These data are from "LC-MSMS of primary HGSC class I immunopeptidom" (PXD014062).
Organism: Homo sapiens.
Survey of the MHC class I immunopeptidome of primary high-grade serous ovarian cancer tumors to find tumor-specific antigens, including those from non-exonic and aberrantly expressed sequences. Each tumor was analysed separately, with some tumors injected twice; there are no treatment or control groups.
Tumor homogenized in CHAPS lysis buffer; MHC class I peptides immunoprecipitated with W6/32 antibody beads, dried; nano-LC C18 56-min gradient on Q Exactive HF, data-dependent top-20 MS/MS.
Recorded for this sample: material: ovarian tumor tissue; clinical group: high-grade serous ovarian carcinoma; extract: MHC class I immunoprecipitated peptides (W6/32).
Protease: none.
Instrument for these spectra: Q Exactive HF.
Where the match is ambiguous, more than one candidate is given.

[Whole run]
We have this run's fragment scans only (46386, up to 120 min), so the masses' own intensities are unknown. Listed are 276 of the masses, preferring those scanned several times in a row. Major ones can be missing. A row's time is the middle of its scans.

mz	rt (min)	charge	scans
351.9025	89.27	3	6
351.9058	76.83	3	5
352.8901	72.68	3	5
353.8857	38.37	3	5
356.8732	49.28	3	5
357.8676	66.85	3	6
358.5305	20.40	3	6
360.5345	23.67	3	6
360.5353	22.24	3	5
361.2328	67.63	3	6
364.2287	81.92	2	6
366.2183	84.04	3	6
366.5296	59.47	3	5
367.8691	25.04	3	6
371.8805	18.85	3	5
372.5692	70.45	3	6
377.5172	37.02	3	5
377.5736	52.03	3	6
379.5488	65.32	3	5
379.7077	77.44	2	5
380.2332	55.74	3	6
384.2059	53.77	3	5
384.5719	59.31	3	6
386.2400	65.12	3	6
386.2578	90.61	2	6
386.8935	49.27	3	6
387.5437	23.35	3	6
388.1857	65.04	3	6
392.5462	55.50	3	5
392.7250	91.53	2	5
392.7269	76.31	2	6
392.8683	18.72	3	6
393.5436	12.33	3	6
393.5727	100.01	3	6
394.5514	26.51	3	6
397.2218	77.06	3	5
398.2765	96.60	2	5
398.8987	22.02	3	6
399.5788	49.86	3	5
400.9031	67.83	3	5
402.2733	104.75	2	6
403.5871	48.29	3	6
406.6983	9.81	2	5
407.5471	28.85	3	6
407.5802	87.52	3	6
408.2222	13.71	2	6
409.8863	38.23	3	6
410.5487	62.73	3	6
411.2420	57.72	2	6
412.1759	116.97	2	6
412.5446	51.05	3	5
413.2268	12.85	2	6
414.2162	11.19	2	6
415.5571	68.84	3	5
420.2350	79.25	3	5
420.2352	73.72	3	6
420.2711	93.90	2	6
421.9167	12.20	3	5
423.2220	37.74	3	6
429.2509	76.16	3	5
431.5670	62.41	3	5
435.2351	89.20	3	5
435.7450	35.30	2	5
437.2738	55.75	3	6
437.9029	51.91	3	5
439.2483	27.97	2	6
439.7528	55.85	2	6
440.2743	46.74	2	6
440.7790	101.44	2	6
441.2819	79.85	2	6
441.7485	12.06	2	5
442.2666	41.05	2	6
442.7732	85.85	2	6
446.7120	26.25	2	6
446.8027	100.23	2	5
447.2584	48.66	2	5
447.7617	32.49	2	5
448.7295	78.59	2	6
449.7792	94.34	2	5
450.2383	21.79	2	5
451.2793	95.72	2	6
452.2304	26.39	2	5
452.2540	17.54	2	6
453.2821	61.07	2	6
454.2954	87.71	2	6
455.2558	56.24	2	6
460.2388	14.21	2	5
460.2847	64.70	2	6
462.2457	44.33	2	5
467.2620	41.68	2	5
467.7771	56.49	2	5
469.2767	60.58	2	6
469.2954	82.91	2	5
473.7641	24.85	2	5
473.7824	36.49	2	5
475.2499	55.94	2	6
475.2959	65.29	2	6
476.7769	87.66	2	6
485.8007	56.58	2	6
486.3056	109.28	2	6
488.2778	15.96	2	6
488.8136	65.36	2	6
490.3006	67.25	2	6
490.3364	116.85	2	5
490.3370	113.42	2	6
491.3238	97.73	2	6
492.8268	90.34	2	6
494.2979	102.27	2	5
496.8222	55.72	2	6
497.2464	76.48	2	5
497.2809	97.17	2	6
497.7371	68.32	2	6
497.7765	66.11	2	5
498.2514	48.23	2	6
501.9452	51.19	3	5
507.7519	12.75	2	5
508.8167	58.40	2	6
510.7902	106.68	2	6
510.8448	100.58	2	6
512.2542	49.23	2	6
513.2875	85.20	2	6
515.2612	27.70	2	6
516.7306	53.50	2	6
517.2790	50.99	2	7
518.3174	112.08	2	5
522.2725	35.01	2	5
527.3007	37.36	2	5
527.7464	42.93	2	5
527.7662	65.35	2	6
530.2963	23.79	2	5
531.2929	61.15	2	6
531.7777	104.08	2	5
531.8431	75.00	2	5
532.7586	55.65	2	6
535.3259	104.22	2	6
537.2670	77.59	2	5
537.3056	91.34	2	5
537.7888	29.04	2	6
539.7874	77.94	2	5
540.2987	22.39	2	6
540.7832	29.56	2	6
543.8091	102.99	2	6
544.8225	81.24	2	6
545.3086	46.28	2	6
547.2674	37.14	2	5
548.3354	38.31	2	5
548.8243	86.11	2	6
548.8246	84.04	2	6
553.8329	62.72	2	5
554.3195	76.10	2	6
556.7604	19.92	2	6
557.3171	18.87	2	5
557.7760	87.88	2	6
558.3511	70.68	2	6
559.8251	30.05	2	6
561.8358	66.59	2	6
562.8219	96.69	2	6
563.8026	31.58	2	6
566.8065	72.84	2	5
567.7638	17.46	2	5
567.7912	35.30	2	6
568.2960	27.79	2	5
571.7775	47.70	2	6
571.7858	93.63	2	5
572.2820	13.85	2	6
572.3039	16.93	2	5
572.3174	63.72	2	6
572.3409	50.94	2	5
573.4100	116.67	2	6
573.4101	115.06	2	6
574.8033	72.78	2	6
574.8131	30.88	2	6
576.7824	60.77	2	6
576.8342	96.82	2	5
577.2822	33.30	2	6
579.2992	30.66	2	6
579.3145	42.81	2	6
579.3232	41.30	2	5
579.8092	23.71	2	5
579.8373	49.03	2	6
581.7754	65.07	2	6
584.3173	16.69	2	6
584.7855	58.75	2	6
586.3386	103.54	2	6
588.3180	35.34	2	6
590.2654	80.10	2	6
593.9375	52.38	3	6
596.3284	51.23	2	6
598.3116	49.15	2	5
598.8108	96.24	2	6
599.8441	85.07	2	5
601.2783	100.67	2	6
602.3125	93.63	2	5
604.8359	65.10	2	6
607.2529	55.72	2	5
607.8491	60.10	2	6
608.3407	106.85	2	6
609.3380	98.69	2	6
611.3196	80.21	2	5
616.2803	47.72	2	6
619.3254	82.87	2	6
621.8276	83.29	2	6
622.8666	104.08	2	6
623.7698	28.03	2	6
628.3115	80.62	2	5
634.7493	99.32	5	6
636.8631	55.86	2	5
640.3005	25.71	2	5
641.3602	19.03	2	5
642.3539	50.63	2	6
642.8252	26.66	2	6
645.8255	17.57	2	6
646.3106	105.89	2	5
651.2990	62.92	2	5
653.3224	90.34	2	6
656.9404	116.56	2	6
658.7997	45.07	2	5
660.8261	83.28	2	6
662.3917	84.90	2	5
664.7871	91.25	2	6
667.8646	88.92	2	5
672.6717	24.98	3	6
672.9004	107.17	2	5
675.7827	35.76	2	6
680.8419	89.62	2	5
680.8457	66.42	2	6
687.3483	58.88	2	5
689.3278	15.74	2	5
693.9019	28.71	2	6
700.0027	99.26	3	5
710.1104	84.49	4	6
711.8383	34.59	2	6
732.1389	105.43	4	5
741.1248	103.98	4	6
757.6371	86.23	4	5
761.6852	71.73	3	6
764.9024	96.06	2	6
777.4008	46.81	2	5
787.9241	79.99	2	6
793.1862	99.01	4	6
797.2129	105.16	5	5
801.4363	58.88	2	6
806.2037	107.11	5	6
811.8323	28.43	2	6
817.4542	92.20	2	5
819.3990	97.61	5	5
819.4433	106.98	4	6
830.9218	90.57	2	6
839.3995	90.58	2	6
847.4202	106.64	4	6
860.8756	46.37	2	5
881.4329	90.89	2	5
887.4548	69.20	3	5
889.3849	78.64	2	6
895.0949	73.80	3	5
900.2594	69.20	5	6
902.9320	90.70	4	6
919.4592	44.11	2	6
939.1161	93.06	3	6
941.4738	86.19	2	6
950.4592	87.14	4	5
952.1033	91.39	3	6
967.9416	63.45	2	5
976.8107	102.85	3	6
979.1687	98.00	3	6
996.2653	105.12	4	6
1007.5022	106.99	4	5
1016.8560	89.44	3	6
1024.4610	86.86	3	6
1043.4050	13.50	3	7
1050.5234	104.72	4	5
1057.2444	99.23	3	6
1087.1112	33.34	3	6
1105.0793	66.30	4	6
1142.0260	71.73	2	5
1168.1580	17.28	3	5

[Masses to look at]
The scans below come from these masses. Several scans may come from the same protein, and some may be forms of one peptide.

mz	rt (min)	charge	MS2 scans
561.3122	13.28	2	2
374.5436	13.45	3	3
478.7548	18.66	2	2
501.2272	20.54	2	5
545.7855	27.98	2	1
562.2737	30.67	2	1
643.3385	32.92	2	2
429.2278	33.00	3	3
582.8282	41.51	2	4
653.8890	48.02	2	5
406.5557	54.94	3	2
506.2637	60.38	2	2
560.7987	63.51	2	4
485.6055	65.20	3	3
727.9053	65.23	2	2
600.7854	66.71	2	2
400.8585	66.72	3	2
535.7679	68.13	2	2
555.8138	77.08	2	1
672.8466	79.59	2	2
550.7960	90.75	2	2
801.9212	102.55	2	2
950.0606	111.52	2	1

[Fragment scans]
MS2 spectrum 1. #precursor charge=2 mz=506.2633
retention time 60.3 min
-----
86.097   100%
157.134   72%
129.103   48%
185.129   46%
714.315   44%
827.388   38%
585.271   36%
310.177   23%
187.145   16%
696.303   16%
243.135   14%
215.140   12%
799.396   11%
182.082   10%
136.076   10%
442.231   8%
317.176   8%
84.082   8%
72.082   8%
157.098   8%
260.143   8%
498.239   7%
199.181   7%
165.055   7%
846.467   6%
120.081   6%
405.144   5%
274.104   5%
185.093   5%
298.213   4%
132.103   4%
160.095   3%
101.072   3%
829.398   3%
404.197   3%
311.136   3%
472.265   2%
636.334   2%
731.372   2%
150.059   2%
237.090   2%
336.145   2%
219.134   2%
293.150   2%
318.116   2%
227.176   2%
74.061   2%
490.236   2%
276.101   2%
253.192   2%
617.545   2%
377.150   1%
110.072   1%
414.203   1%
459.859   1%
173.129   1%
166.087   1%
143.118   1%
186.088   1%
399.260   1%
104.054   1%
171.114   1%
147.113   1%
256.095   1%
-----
Candidate: ALIESGMKY, firm
Source protein: Protein tyrosine phosphatase type IVA 3 (PTP4A3, O75365)
Peaks accounted for: 84.082: imm(K-NH3), 86.097: imm(L/I), 104.054: imm(M), 136.076: imm(Y), 157.134: a2, 182.082: y1, 185.129: b2, 199.181: int(LI-CO), 215.140: int(IE-CO), 227.176: int(LI), 243.135: int(IE), 256.095: int(ESG-H2O), 260.143: int(MK), 274.104: int(ESG), 276.101: int(SGM), 293.150: y2-NH3, 298.213: b3, 310.177: y2, 404.197: int(SGMK), 405.144: int(ESGM), 414.203: y7²⁺, 498.239: y4, 585.271: y5, 696.303: y6-H2O, 714.315: y6

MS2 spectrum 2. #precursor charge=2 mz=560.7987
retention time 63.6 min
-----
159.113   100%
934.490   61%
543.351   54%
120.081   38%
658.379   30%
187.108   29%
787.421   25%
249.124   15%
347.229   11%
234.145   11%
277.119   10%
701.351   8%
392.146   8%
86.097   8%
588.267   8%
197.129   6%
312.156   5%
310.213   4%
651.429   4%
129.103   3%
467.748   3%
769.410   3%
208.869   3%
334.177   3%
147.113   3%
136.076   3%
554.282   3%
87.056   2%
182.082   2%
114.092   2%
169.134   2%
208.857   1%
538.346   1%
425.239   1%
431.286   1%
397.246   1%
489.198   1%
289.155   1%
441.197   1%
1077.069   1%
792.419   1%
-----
Candidate: SVFEDPVISK, firm
Source protein: Small ribosomal subunit protein uS7m (MRPS7, Q9Y2R9)
Peaks accounted for: 86.097: imm(L/I), 120.081: imm(F), 129.103: y1-H2O, 147.113: y1, 159.113: a2, 169.134: int(PV-CO), 187.108: b2, 197.129: int(PV), 234.145: y2, 249.124: int(FE-CO), 277.119: int(FE), 310.213: int(PVI), 312.156: int(DPV), 334.177: b3, 347.229: y3, 392.146: int(FED), 397.246: int(PVIS), 425.239: int(DPVI), 441.197: int(EDPV), 467.748: y8²⁺, 489.198: int(FEDP), 543.351: y5, 658.379: y6, 769.410: y7-H2O, 787.421: y7, 934.490: y8

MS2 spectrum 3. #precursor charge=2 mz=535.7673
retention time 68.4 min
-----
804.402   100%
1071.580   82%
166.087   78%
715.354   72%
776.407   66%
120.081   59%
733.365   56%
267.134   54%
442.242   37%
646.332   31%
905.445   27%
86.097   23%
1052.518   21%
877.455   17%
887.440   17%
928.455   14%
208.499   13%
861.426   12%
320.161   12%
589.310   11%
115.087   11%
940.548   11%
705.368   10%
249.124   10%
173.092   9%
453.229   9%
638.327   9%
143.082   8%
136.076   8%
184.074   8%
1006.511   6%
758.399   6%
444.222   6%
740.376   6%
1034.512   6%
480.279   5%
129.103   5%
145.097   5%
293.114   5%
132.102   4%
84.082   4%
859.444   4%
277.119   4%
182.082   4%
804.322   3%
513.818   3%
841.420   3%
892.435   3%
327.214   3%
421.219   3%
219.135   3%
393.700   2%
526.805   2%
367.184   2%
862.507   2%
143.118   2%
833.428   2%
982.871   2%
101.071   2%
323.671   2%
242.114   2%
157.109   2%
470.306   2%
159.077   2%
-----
Candidate: RVADFGSATF, firm
Source protein: Dual specificity protein kinase CLK3 (CLK3, P49761)
Peaks accounted for: 120.081: imm(F), 145.097: int(AT-CO), 159.077: int(SA), 166.087: y1, 173.092: int(AT), 249.124: y2-H2O, 267.134: y2, 320.161: y3-H2O, 323.671: b6²⁺, 327.214: b3, 367.184: b7²⁺, 393.700: b8-H2O²⁺, 442.242: b4, 444.222: b9-H2O²⁺, 453.229: b9²⁺, 589.310: b5, 646.332: b6, 705.368: a7, 715.354: b7-H2O, 733.365: b7, 776.407: a8, 804.402: b8, 877.455: a9, 887.440: b9-H2O, 905.445: b9

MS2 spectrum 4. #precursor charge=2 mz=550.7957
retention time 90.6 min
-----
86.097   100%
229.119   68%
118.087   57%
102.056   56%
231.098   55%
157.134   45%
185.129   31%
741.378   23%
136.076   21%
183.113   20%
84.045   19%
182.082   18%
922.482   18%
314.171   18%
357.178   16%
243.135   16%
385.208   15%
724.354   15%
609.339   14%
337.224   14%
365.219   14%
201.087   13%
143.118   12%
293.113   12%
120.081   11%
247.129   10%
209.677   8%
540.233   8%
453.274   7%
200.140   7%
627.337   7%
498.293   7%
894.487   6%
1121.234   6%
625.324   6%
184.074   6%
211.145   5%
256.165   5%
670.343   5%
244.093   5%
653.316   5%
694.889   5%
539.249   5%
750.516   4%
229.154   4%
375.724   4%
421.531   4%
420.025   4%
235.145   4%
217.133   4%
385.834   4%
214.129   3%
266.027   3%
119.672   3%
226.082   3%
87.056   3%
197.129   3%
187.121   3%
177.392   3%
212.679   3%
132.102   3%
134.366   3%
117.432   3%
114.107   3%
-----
Candidate: ALAELENIEV, firm
Source protein: Serine/threonine-protein kinase MRCK gamma (CDC42BPG, Q6DT37)
Peaks accounted for: 84.045: imm(E-H2O), 86.097: imm(L/I), 87.056: imm(N), 102.056: imm(E), 118.087: y1, 157.134: a2, 185.129: b2, 201.087: int(AE), 226.082: int(EN-H2O), 229.119: y2-H2O, 243.135: int(EL), 244.093: int(EN), 247.129: y2, 256.165: b3, 314.171: int(LAE), 357.178: int(LEN), 385.208: b4, 498.293: b5, 627.337: b6, 724.354: b7-NH3, 741.378: b7

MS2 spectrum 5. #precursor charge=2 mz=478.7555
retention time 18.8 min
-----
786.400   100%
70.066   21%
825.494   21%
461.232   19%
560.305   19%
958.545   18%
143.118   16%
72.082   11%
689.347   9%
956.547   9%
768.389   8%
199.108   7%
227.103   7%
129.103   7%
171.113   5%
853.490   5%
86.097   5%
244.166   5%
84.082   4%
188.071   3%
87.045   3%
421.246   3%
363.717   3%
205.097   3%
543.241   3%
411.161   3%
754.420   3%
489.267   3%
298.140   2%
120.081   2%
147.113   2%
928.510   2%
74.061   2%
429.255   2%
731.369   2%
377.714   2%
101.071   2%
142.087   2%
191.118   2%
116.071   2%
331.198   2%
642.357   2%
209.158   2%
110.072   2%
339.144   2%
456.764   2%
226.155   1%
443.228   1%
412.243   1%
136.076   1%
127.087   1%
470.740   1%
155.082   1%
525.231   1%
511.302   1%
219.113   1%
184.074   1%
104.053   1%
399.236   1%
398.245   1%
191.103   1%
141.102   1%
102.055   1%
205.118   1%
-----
Candidate: AVPEASASPK, firm
Source protein: Methyl-CpG-binding protein 2 (MECP2, P51608)
Peaks accounted for: 70.066: imm(P), 72.082: imm(V), 84.082: imm(K-NH3), 102.055: imm(E), 129.103: y1-H2O, 143.118: a2, 147.113: y1, 171.113: b2, 199.108: int(PE-CO), 226.155: y2-H2O, 227.103: int(PE), 244.166: y2, 298.140: int(PEA), 331.198: y3, 489.267: y5, 543.241: int(PEASAS), 560.305: y6, 689.347: y7, 768.389: y8-H2O, 786.400: y8

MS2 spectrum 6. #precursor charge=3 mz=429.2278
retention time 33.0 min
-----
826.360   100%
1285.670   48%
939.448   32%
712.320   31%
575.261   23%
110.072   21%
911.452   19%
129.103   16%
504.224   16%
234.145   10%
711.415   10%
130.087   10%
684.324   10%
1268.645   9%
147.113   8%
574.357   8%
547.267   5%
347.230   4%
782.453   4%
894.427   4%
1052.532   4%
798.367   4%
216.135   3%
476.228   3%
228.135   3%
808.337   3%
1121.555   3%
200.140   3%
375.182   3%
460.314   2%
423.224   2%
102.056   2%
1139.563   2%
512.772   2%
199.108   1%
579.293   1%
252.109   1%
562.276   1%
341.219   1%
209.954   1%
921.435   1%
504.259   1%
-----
Candidate: RSMEAHNILSK, firm
Source protein: RNA polymerase II subunit A C-terminal domain phosphatase SSU72 (SSU72, Q9NP77)
Peaks accounted for: 102.056: imm(E), 110.072: imm(H), 129.103: y1-H2O, 130.087: y1-NH3, 147.113: y1, 200.140: int(NI-CO), 216.135: y2-H2O, 228.135: int(NI), 234.145: y2, 252.109: int(HN), 341.219: int(NIL), 347.230: y3, 375.182: b3, 423.224: precursor-H2O³⁺, 460.314: y4, 476.228: a4, 504.224: b4, 512.772: y9-H2O²⁺, 547.267: a5, 574.357: y5, 575.261: b5, 684.324: a6, 711.415: y6, 712.320: b6, 782.453: y7, 798.367: a7, 826.360: b7, 911.452: a8, 921.435: b8-H2O, 939.448: b8, 1052.532: b9, 1121.555: b10-H2O, 1139.563: b10, 1285.670: precursor

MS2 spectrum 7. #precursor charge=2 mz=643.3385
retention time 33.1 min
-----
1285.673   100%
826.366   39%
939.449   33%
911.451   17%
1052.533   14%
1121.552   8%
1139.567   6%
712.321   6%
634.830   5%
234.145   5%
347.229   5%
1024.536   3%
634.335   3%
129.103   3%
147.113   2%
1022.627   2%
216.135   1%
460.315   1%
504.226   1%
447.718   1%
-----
Same neutral mass as scan 6, at another charge and at about the same time. Shared peaks include that scan's b7, b8, b9, b10, y1, y2, y3 and y4.
Candidate: RSMEAHNILSK, firm
Source protein: RNA polymerase II subunit A C-terminal domain phosphatase SSU72 (SSU72, Q9NP77)
Peaks accounted for: 129.103: y1-H2O, 147.113: y1, 216.135: y2-H2O, 234.145: y2, 347.229: y3, 460.315: y4, 504.226: b4, 634.335: precursor-H2O²⁺, 634.830: precursor-NH3²⁺, 712.321: b6, 826.366: b7, 911.451: a8, 939.449: b8, 1024.536: y9-H2O, 1052.533: b9, 1121.552: b10-H2O, 1139.567: b10, 1285.673: precursor

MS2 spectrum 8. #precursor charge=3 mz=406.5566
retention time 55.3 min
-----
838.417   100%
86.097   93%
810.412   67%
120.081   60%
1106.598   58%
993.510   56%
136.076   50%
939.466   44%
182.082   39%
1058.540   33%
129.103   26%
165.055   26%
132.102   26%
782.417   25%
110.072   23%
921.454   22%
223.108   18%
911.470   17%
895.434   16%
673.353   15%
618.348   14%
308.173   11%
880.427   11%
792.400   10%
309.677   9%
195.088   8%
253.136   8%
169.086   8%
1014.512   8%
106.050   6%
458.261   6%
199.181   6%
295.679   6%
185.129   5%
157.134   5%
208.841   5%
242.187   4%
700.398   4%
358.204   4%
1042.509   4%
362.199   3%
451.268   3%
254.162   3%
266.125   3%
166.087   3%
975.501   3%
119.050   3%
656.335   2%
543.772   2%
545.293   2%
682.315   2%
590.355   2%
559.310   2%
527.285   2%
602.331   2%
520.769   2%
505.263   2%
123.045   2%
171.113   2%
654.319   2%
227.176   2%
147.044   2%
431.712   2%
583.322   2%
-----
Candidate: KITDSAGHILY, firm
Source protein: Transmembrane emp24 domain-containing protein 10 (TMED10, P49755)
Peaks accounted for: 86.097: imm(L/I), 110.072: imm(H), 136.076: imm(Y), 182.082: y1, 242.187: b2, 266.125: int(AGH), 308.173: int(GHI), 458.261: b4, 527.285: b5-H2O, 545.293: b5, 602.331: y5, 673.353: b7, 782.417: a8, 792.400: b8-H2O, 810.412: b8

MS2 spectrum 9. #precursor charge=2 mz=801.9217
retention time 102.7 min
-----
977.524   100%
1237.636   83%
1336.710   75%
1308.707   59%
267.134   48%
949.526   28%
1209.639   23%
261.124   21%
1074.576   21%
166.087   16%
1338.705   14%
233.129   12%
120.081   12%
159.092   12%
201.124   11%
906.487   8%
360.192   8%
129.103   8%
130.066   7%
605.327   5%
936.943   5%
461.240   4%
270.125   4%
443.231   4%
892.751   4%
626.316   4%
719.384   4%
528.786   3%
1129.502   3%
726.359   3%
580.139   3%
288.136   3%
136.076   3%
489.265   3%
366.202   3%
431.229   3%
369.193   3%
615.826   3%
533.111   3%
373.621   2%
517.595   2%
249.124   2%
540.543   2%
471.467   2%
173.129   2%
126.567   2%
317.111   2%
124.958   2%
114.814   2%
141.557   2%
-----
Candidate: WTVVRTYAPYVTF, firm
Source protein: Small integral membrane protein 12 (SMIM12, Q96EX1)
Peaks accounted for: 120.081: imm(F), 136.076: imm(Y), 159.092: imm(W), 166.087: y1, 173.129: int(TV-CO), 201.124: int(TV), 233.129: int(PY-CO), 249.124: y2-H2O, 261.124: int(PY), 267.134: y2, 270.125: b2-H2O, 288.136: b2, 360.192: int(PYV), 366.202: y3, 369.193: b3-H2O, 431.229: int(APYV), 461.240: int(PYVT), 489.265: b8²⁺, 528.786: b9-H2O²⁺, 626.316: y5, 719.384: b12²⁺, 906.487: b7, 949.526: a8, 977.524: b8, 1074.576: b9, 1209.639: a10, 1237.636: b10, 1308.707: a11, 1336.710: b11

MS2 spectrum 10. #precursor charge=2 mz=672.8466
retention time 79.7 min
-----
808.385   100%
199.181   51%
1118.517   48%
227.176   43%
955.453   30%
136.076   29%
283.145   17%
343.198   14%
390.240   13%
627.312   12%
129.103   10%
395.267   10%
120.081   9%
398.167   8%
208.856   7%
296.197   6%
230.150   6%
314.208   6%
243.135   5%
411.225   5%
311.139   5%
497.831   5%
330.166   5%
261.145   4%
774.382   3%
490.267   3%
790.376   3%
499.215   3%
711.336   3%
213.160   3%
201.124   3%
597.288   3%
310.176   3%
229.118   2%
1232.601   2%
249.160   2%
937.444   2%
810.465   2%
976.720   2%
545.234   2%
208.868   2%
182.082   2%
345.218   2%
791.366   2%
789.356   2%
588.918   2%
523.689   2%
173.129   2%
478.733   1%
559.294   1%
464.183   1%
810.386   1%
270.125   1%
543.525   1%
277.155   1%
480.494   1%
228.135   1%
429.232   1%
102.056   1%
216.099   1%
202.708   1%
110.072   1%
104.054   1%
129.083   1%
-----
Candidate: LLYFPNGETKY, firm
Source protein: Transmembrane 4 L6 family member 1 (TM4SF1, P30408)
Peaks accounted for: 102.056: imm(E), 120.081: imm(F), 136.076: imm(Y), 182.082: y1, 199.181: a2, 227.176: b2, 230.150: int(TK), 249.160: int(LY-CO), 277.155: int(LY), 283.145: int(YF-CO), 310.176: y2, 311.139: int(YF), 390.240: b3, 398.167: int(PNGE), 411.225: y3, 499.215: int(PNGET), 597.288: y5, 627.312: int(PNGETK), 711.336: y6, 790.376: y7-H2O, 791.366: y7-NH3, 808.385: y7, 937.444: y8-H2O, 955.453: y8, 1118.517: y9

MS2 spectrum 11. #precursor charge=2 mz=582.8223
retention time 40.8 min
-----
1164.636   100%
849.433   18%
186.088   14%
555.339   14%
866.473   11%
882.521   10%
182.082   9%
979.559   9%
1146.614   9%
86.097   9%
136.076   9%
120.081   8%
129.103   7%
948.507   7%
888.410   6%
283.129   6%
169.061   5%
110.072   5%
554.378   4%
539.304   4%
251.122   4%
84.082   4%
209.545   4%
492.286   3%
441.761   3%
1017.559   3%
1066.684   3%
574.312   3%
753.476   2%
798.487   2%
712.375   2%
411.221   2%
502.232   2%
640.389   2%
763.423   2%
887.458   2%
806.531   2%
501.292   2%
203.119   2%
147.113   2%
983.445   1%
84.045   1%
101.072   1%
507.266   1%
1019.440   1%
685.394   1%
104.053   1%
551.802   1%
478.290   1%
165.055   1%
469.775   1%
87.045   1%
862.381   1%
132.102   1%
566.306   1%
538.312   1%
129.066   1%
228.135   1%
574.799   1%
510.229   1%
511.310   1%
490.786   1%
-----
Candidate: GQLGRKLETY, firm
Source protein: Secretion-regulating guanine nucleotide exchange factor (SERGEF, Q9UGK8)
Peaks accounted for: 84.045: imm(E-H2O), 84.082: imm(K-NH3), 86.097: imm(L/I), 101.072: imm(Q), 136.076: imm(Y), 169.061: b2-NH3, 182.082: y1, 186.088: b2, 283.129: y2, 441.761: b8²⁺, 492.286: b9²⁺, 574.312: precursor-NH3²⁺, 640.389: b6, 753.476: b7, 866.473: y7, 882.521: b8, 979.559: y8, 1164.636: precursor

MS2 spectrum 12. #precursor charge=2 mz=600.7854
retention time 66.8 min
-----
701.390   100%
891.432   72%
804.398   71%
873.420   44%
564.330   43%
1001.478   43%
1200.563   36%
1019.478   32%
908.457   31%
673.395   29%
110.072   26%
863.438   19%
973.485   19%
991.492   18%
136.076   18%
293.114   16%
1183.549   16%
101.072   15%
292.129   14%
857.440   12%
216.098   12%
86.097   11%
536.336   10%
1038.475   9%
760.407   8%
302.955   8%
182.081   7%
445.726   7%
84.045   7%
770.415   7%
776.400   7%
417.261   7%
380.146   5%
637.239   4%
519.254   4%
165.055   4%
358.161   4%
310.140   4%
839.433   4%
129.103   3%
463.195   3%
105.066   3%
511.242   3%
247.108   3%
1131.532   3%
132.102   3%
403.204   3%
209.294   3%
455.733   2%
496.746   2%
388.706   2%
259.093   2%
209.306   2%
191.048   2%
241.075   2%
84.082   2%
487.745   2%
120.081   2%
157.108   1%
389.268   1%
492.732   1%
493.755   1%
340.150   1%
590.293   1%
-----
Candidate: RLFFHCSQY, firm
Source protein: Cold shock domain-containing protein E1 (CSDE1, O75534)
Peaks accounted for: 84.045: imm(Q-NH3), 86.097: imm(L/I), 101.072: imm(Q), 110.072: imm(H), 120.081: imm(F), 136.076: imm(Y), 182.081: y1, 191.048: int(CS), 216.098: int(SQ), 241.075: int(HC), 292.129: y2-H2O, 293.114: y2-NH3, 310.140: y2, 380.146: y3-NH3, 389.268: a3, 417.261: b3, 536.336: a4, 564.330: b4, 637.239: y5, 673.395: a5, 701.390: b5, 776.400: a6, 804.398: b6, 863.438: a7, 873.420: b7-H2O, 891.432: b7, 1001.478: b8-H2O, 1200.563: precursor

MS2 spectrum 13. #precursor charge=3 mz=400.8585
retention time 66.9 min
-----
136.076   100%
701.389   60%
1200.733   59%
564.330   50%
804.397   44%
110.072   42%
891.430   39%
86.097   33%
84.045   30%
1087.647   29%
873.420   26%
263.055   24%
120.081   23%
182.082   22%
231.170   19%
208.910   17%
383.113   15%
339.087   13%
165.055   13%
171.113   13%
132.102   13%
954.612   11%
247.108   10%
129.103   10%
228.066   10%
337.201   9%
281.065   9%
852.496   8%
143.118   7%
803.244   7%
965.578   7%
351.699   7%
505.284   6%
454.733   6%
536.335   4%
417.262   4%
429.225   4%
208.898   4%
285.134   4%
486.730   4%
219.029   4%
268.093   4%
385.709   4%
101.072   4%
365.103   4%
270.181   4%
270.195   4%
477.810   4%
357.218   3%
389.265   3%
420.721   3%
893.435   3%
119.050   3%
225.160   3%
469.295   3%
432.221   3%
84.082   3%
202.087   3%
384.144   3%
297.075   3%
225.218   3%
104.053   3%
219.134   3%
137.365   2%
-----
Same neutral mass as scan 12, in a different charge state and at about the same time. The peaks in common include that scan's b3, b4, b5, b6, b7 and y1.
Candidate: RLFFHCSQY, firm
Source protein: Cold shock domain-containing protein E1 (CSDE1, O75534)
Peaks accounted for: 84.045: imm(Q-NH3), 86.097: imm(L/I), 101.072: imm(Q), 110.072: imm(H), 120.081: imm(F), 136.076: imm(Y), 182.082: y1, 270.195: b2, 285.134: int(FH), 384.144: y6-NH3²⁺, 389.265: a3, 417.262: b3, 536.335: a4, 564.330: b4, 701.389: b5, 804.397: b6, 873.420: b7-H2O, 891.430: b7

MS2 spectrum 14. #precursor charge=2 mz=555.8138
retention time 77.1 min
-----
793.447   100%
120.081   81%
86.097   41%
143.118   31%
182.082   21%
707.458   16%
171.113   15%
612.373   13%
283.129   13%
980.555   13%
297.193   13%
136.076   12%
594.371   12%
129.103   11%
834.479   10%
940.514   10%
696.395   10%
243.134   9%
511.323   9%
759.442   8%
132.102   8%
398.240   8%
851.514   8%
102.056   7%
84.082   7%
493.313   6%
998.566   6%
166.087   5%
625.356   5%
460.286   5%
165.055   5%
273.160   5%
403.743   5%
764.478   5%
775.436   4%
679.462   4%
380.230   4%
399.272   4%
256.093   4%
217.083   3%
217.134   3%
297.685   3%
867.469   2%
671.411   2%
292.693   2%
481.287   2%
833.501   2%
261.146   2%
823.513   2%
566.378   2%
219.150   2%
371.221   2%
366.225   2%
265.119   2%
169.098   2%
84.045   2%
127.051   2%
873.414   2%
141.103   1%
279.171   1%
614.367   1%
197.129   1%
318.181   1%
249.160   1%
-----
Candidate: GIFPAKTITY, firm
Source protein: Eukaryotic translation initiation factor 2A (EIF2A, Q9BY44)
Peaks accounted for: 84.082: imm(K-NH3), 86.097: imm(L/I), 120.081: imm(F), 136.076: imm(Y), 141.103: int(PA-CO), 143.118: a2, 169.098: int(PA), 171.113: b2, 182.082: y1, 265.119: y2-H2O, 283.129: y2, 297.193: int(PAK), 318.181: b3, 398.240: int(PAKT), 511.323: int(PAKTI), 612.373: int(PAKTIT), 614.367: b6, 625.356: y5, 696.395: y6, 775.436: y7-H2O, 793.447: y7, 940.514: y8
Probable co-eluting peptide: IPRNLIGSEL (2+, m/z 556.33): 132.102: y1, 261.146: y2, 481.287: b4, 594.371: b5, 707.458: b6, 764.478: b7, 851.514: b8, 980.555: b9, 998.566: y9

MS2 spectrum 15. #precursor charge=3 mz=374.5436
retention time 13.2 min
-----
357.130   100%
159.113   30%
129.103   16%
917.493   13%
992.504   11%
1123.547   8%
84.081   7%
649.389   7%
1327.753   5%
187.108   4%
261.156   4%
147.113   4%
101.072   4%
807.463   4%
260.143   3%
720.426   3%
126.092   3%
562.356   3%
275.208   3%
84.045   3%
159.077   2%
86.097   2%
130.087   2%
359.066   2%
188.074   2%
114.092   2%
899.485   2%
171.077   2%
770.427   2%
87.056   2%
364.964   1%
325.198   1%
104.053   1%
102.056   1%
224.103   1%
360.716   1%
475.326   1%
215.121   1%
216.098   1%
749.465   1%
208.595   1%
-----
Candidate: SVQSASSTVKK, firm
Source protein: MAP7 domain-containing protein 3 (MAP7D3, Q8IWC1)
Peaks accounted for: 84.045: imm(Q-NH3), 84.081: imm(K-NH3), 101.072: imm(Q), 129.103: y1-H2O, 130.087: y1-NH3, 147.113: y1, 159.113: a2, 187.108: b2, 275.208: y2, 325.198: y6²⁺, 360.716: y7²⁺, 475.326: y4, 562.356: y5, 649.389: y6, 720.426: y7, 807.463: y8

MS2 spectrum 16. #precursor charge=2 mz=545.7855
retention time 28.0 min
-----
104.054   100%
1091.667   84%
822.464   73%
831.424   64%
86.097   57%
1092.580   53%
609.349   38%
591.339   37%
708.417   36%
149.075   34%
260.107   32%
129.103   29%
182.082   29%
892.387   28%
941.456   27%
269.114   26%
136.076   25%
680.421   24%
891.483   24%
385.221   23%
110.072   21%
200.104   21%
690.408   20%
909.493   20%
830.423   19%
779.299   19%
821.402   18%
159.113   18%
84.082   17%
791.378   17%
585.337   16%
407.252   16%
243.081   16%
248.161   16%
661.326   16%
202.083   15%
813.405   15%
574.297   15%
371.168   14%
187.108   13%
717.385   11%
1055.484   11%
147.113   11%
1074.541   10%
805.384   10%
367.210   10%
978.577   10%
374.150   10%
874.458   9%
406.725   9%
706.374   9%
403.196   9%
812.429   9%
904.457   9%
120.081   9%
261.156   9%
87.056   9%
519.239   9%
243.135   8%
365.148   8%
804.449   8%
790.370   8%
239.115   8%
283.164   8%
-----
Candidate: RIHTTVNSY, firm
Source protein: Zinc finger protein 724 (ZNF724, A8MTY0)
Peaks accounted for: 86.097: imm(L/I), 87.056: imm(N), 110.072: imm(H), 136.076: imm(Y), 182.082: y1, 269.114: y2, 365.148: y3-H2O, 407.252: b3, 591.339: b5-H2O, 609.349: b5, 680.421: a6, 690.408: b6-H2O, 708.417: b6, 804.449: b7-H2O, 822.464: b7, 891.483: b8-H2O, 909.493: b8
Probable co-eluting peptide: MQNMSIHTK (2+, m/z 545.26): 147.113: y1, 248.161: y2, 260.107: b2, 374.150: b3, 385.221: y3, 585.337: y5, 830.423: y7

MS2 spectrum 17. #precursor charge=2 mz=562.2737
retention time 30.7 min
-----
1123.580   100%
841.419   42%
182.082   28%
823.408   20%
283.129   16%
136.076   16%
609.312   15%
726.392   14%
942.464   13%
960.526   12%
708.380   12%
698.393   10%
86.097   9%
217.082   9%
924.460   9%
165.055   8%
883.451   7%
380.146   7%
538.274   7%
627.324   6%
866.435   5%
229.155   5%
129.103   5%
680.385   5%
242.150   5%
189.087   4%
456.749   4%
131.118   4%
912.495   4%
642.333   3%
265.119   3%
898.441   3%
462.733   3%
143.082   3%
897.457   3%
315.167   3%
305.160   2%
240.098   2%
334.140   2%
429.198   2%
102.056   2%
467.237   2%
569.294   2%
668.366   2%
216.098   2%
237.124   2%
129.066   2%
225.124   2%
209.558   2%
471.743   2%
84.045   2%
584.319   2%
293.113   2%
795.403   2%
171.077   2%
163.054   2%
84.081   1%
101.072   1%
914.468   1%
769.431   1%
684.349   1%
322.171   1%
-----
Candidate: EQARAAVDTY, firm
Source protein: HLA class II histocompatibility antigen, DRB1 beta chain (HLA-DRB1, P01911)
Peaks accounted for: 84.045: imm(E-H2O), 101.072: imm(Q), 102.056: a1, 136.076: imm(Y), 143.082: int(AA), 182.082: y1, 189.087: int(DT-CO), 217.082: int(DT), 240.098: b2-H2O, 242.150: int(AAV), 265.119: y2-H2O, 283.129: y2, 305.160: b6-H2O²⁺, 380.146: y3-H2O, 462.733: b9-H2O²⁺, 467.237: b4-H2O, 538.274: b5-H2O, 609.312: b6-H2O, 627.324: b6, 698.393: a7, 708.380: b7-H2O, 726.392: b7, 795.403: y7, 823.408: b8-H2O, 841.419: b8, 866.435: y8, 914.468: a9, 924.460: b9-H2O, 942.464: b9

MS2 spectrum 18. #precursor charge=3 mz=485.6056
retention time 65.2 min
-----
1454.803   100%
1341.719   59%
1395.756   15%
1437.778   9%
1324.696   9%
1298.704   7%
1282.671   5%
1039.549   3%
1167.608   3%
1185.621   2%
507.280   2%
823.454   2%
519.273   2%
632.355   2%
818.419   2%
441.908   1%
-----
Candidate: RPRNLGELCQRL, good
Source protein: Prenylated Rab acceptor protein 1 (RABAC1, Q9UI14)
Peaks accounted for: 507.280: b4-NH3, 519.273: y4, 632.355: y5, 818.419: y7, 823.454: b7, 1039.549: b9, 1167.608: b10, 1298.704: y11, 1454.803: precursor

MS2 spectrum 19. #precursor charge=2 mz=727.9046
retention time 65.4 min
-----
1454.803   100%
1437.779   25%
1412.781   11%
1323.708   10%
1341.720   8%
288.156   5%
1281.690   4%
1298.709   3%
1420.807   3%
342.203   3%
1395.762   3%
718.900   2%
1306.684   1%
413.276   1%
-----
Candidate: RPRNLGELCQRL, tentative
Source protein: Prenylated Rab acceptor protein 1 (RABAC1, Q9UI14), if the peptide is right
Peaks accounted for: 718.900: precursor-H2O²⁺, 1281.690: y11-NH3, 1298.709: y11, 1306.684: b11-NH3, 1323.708: b11, 1454.803: precursor

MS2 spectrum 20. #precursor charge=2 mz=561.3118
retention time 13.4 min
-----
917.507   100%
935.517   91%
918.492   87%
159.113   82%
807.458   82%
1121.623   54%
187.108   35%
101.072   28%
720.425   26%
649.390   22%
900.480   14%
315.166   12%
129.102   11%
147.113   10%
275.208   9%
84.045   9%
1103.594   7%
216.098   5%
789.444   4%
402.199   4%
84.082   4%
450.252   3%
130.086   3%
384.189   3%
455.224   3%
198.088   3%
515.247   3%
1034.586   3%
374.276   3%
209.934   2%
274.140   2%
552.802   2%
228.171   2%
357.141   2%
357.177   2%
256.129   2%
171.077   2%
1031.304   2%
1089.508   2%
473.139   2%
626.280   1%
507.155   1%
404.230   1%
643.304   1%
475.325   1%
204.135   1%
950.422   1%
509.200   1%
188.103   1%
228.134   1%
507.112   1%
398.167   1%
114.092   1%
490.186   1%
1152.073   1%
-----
Same neutral mass as scan 15, at another charge and at about the same time. Recurring here: scan 15's b2, y1, y2, y4, y6, y7 and y8.
Candidate: SVQSASSTVKK, firm
Source protein: MAP7 domain-containing protein 3 (MAP7D3, Q8IWC1)
Peaks accounted for: 84.045: imm(Q-NH3), 84.082: imm(K-NH3), 101.072: imm(Q), 129.102: y1-H2O, 130.086: y1-NH3, 147.113: y1, 159.113: a2, 187.108: b2, 188.103: int(QS-CO), 198.088: int(QS-H2O), 216.098: int(QS), 228.134: int(VQ), 228.171: int(VK), 275.208: y2, 315.166: b3, 374.276: y3, 384.189: b4-H2O, 402.199: b4, 404.230: y8²⁺, 455.224: b5-H2O, 475.325: y4, 552.802: precursor-NH3²⁺, 649.390: y6, 720.425: y7, 789.444: y8-H2O, 807.458: y8, 917.507: y9-H2O, 918.492: y9-NH3, 935.517: y9, 1034.586: y10, 1121.623: precursor

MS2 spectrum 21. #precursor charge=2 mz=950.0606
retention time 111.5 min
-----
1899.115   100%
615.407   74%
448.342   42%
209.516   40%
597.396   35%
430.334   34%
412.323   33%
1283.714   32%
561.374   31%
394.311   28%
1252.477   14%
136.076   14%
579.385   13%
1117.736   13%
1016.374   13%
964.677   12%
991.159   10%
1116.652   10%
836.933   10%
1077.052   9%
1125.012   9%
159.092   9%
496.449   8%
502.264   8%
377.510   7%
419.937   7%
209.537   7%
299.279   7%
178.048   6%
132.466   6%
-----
Candidate: no peptide assigned

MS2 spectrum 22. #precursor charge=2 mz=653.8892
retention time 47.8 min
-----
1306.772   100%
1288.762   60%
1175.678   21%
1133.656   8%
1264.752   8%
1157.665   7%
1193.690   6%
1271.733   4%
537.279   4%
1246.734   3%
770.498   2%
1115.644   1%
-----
Candidate: APRPDRLVNRL, tentative
Source protein: Cold shock domain-containing protein E1 (CSDE1, O75534), if the peptide is right
Peaks accounted for: 537.279: b5, 770.498: y6, 1157.665: b10-H2O, 1175.678: b10, 1306.772: precursor

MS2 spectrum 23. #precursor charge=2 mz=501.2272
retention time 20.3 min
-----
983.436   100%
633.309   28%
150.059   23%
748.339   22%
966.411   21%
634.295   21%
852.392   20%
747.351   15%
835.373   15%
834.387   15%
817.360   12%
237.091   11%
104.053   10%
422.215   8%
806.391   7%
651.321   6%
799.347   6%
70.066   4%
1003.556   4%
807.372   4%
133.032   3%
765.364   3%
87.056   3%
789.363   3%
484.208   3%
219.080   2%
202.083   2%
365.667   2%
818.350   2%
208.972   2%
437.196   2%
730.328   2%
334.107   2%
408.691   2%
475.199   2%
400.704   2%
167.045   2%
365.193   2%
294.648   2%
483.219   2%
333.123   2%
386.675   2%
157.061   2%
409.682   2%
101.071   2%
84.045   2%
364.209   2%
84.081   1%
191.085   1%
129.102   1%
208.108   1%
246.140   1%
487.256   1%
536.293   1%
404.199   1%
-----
Candidate: QPRGPDNSM, firm
Source protein: Cold shock domain-containing protein E1 (CSDE1, O75534)
Peaks accounted for: 70.066: imm(P), 84.045: imm(Q-NH3), 87.056: imm(N), 101.071: a1, 104.053: imm(M), 150.059: y1, 202.083: int(NS), 208.108: b2-H2O, 219.080: y2-H2O, 237.091: y2, 333.123: y3-H2O, 334.107: y3-NH3, 364.209: b3-H2O, 365.193: b3-NH3, 422.215: b4-NH3, 437.196: y8²⁺, 536.293: b5, 633.309: b6-H2O, 634.295: b6-NH3, 651.321: b6, 747.351: b7-H2O, 748.339: b7-NH3, 765.364: b7, 834.387: b8-H2O, 835.373: b8-NH3, 852.392: b8

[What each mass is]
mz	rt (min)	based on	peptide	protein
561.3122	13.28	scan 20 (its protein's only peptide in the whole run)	SVQSASSTVKK	MAP7D3 (rests on one peptide)
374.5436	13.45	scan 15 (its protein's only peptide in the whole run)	SVQSASSTVKK	MAP7D3 (rests on one peptide)
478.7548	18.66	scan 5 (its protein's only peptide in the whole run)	AVPEASASPK	MECP2 (rests on one peptide)
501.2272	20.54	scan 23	QPRGPDNSM	CSDE1
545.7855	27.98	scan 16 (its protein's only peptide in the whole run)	RIHTTVNSY	ZNF724 (rests on one peptide)
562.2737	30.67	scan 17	EQARAAVDTY	HLA-DRB1
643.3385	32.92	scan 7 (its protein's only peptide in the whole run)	RSMEAHNILSK	SSU72 (rests on one peptide)
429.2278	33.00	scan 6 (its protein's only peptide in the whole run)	RSMEAHNILSK	SSU72 (rests on one peptide)
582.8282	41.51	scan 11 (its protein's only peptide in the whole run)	GQLGRKLETY	SERGEF (rests on one peptide)
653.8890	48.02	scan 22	APRPDRLVNRL (uncertain)	CSDE1, if the peptide is right
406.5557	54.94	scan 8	KITDSAGHILY	TMED10
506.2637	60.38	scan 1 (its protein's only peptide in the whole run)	ALIESGMKY	PTP4A3 (rests on one peptide)
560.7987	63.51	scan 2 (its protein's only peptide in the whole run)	SVFEDPVISK	MRPS7 (rests on one peptide)
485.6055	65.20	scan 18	RPRNLGELCQRL	RABAC1
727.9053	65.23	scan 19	RPRNLGELCQRL (uncertain)	RABAC1, if the peptide is right
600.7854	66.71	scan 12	RLFFHCSQY	CSDE1
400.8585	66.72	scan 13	RLFFHCSQY	CSDE1
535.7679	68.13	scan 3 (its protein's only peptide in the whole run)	RVADFGSATF	CLK3 (rests on one peptide)
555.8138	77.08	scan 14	GIFPAKTITY	EIF2A
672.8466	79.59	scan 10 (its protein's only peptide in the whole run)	LLYFPNGETKY	TM4SF1 (rests on one peptide)
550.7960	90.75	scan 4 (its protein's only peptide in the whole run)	ALAELENIEV	CDC42BPG (rests on one peptide)
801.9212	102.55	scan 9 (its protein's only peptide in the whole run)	WTVVRTYAPYVTF	SMIM12 (rests on one peptide)
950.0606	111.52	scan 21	unlabelled	-

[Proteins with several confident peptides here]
- Scans 12, 13 and 23: 2 peptides of Cold shock domain-containing protein E1 (CSDE1, O75534). These scans cover residues 48-56 and 775-783 of its 798 residues. Scan 22 may belong here too.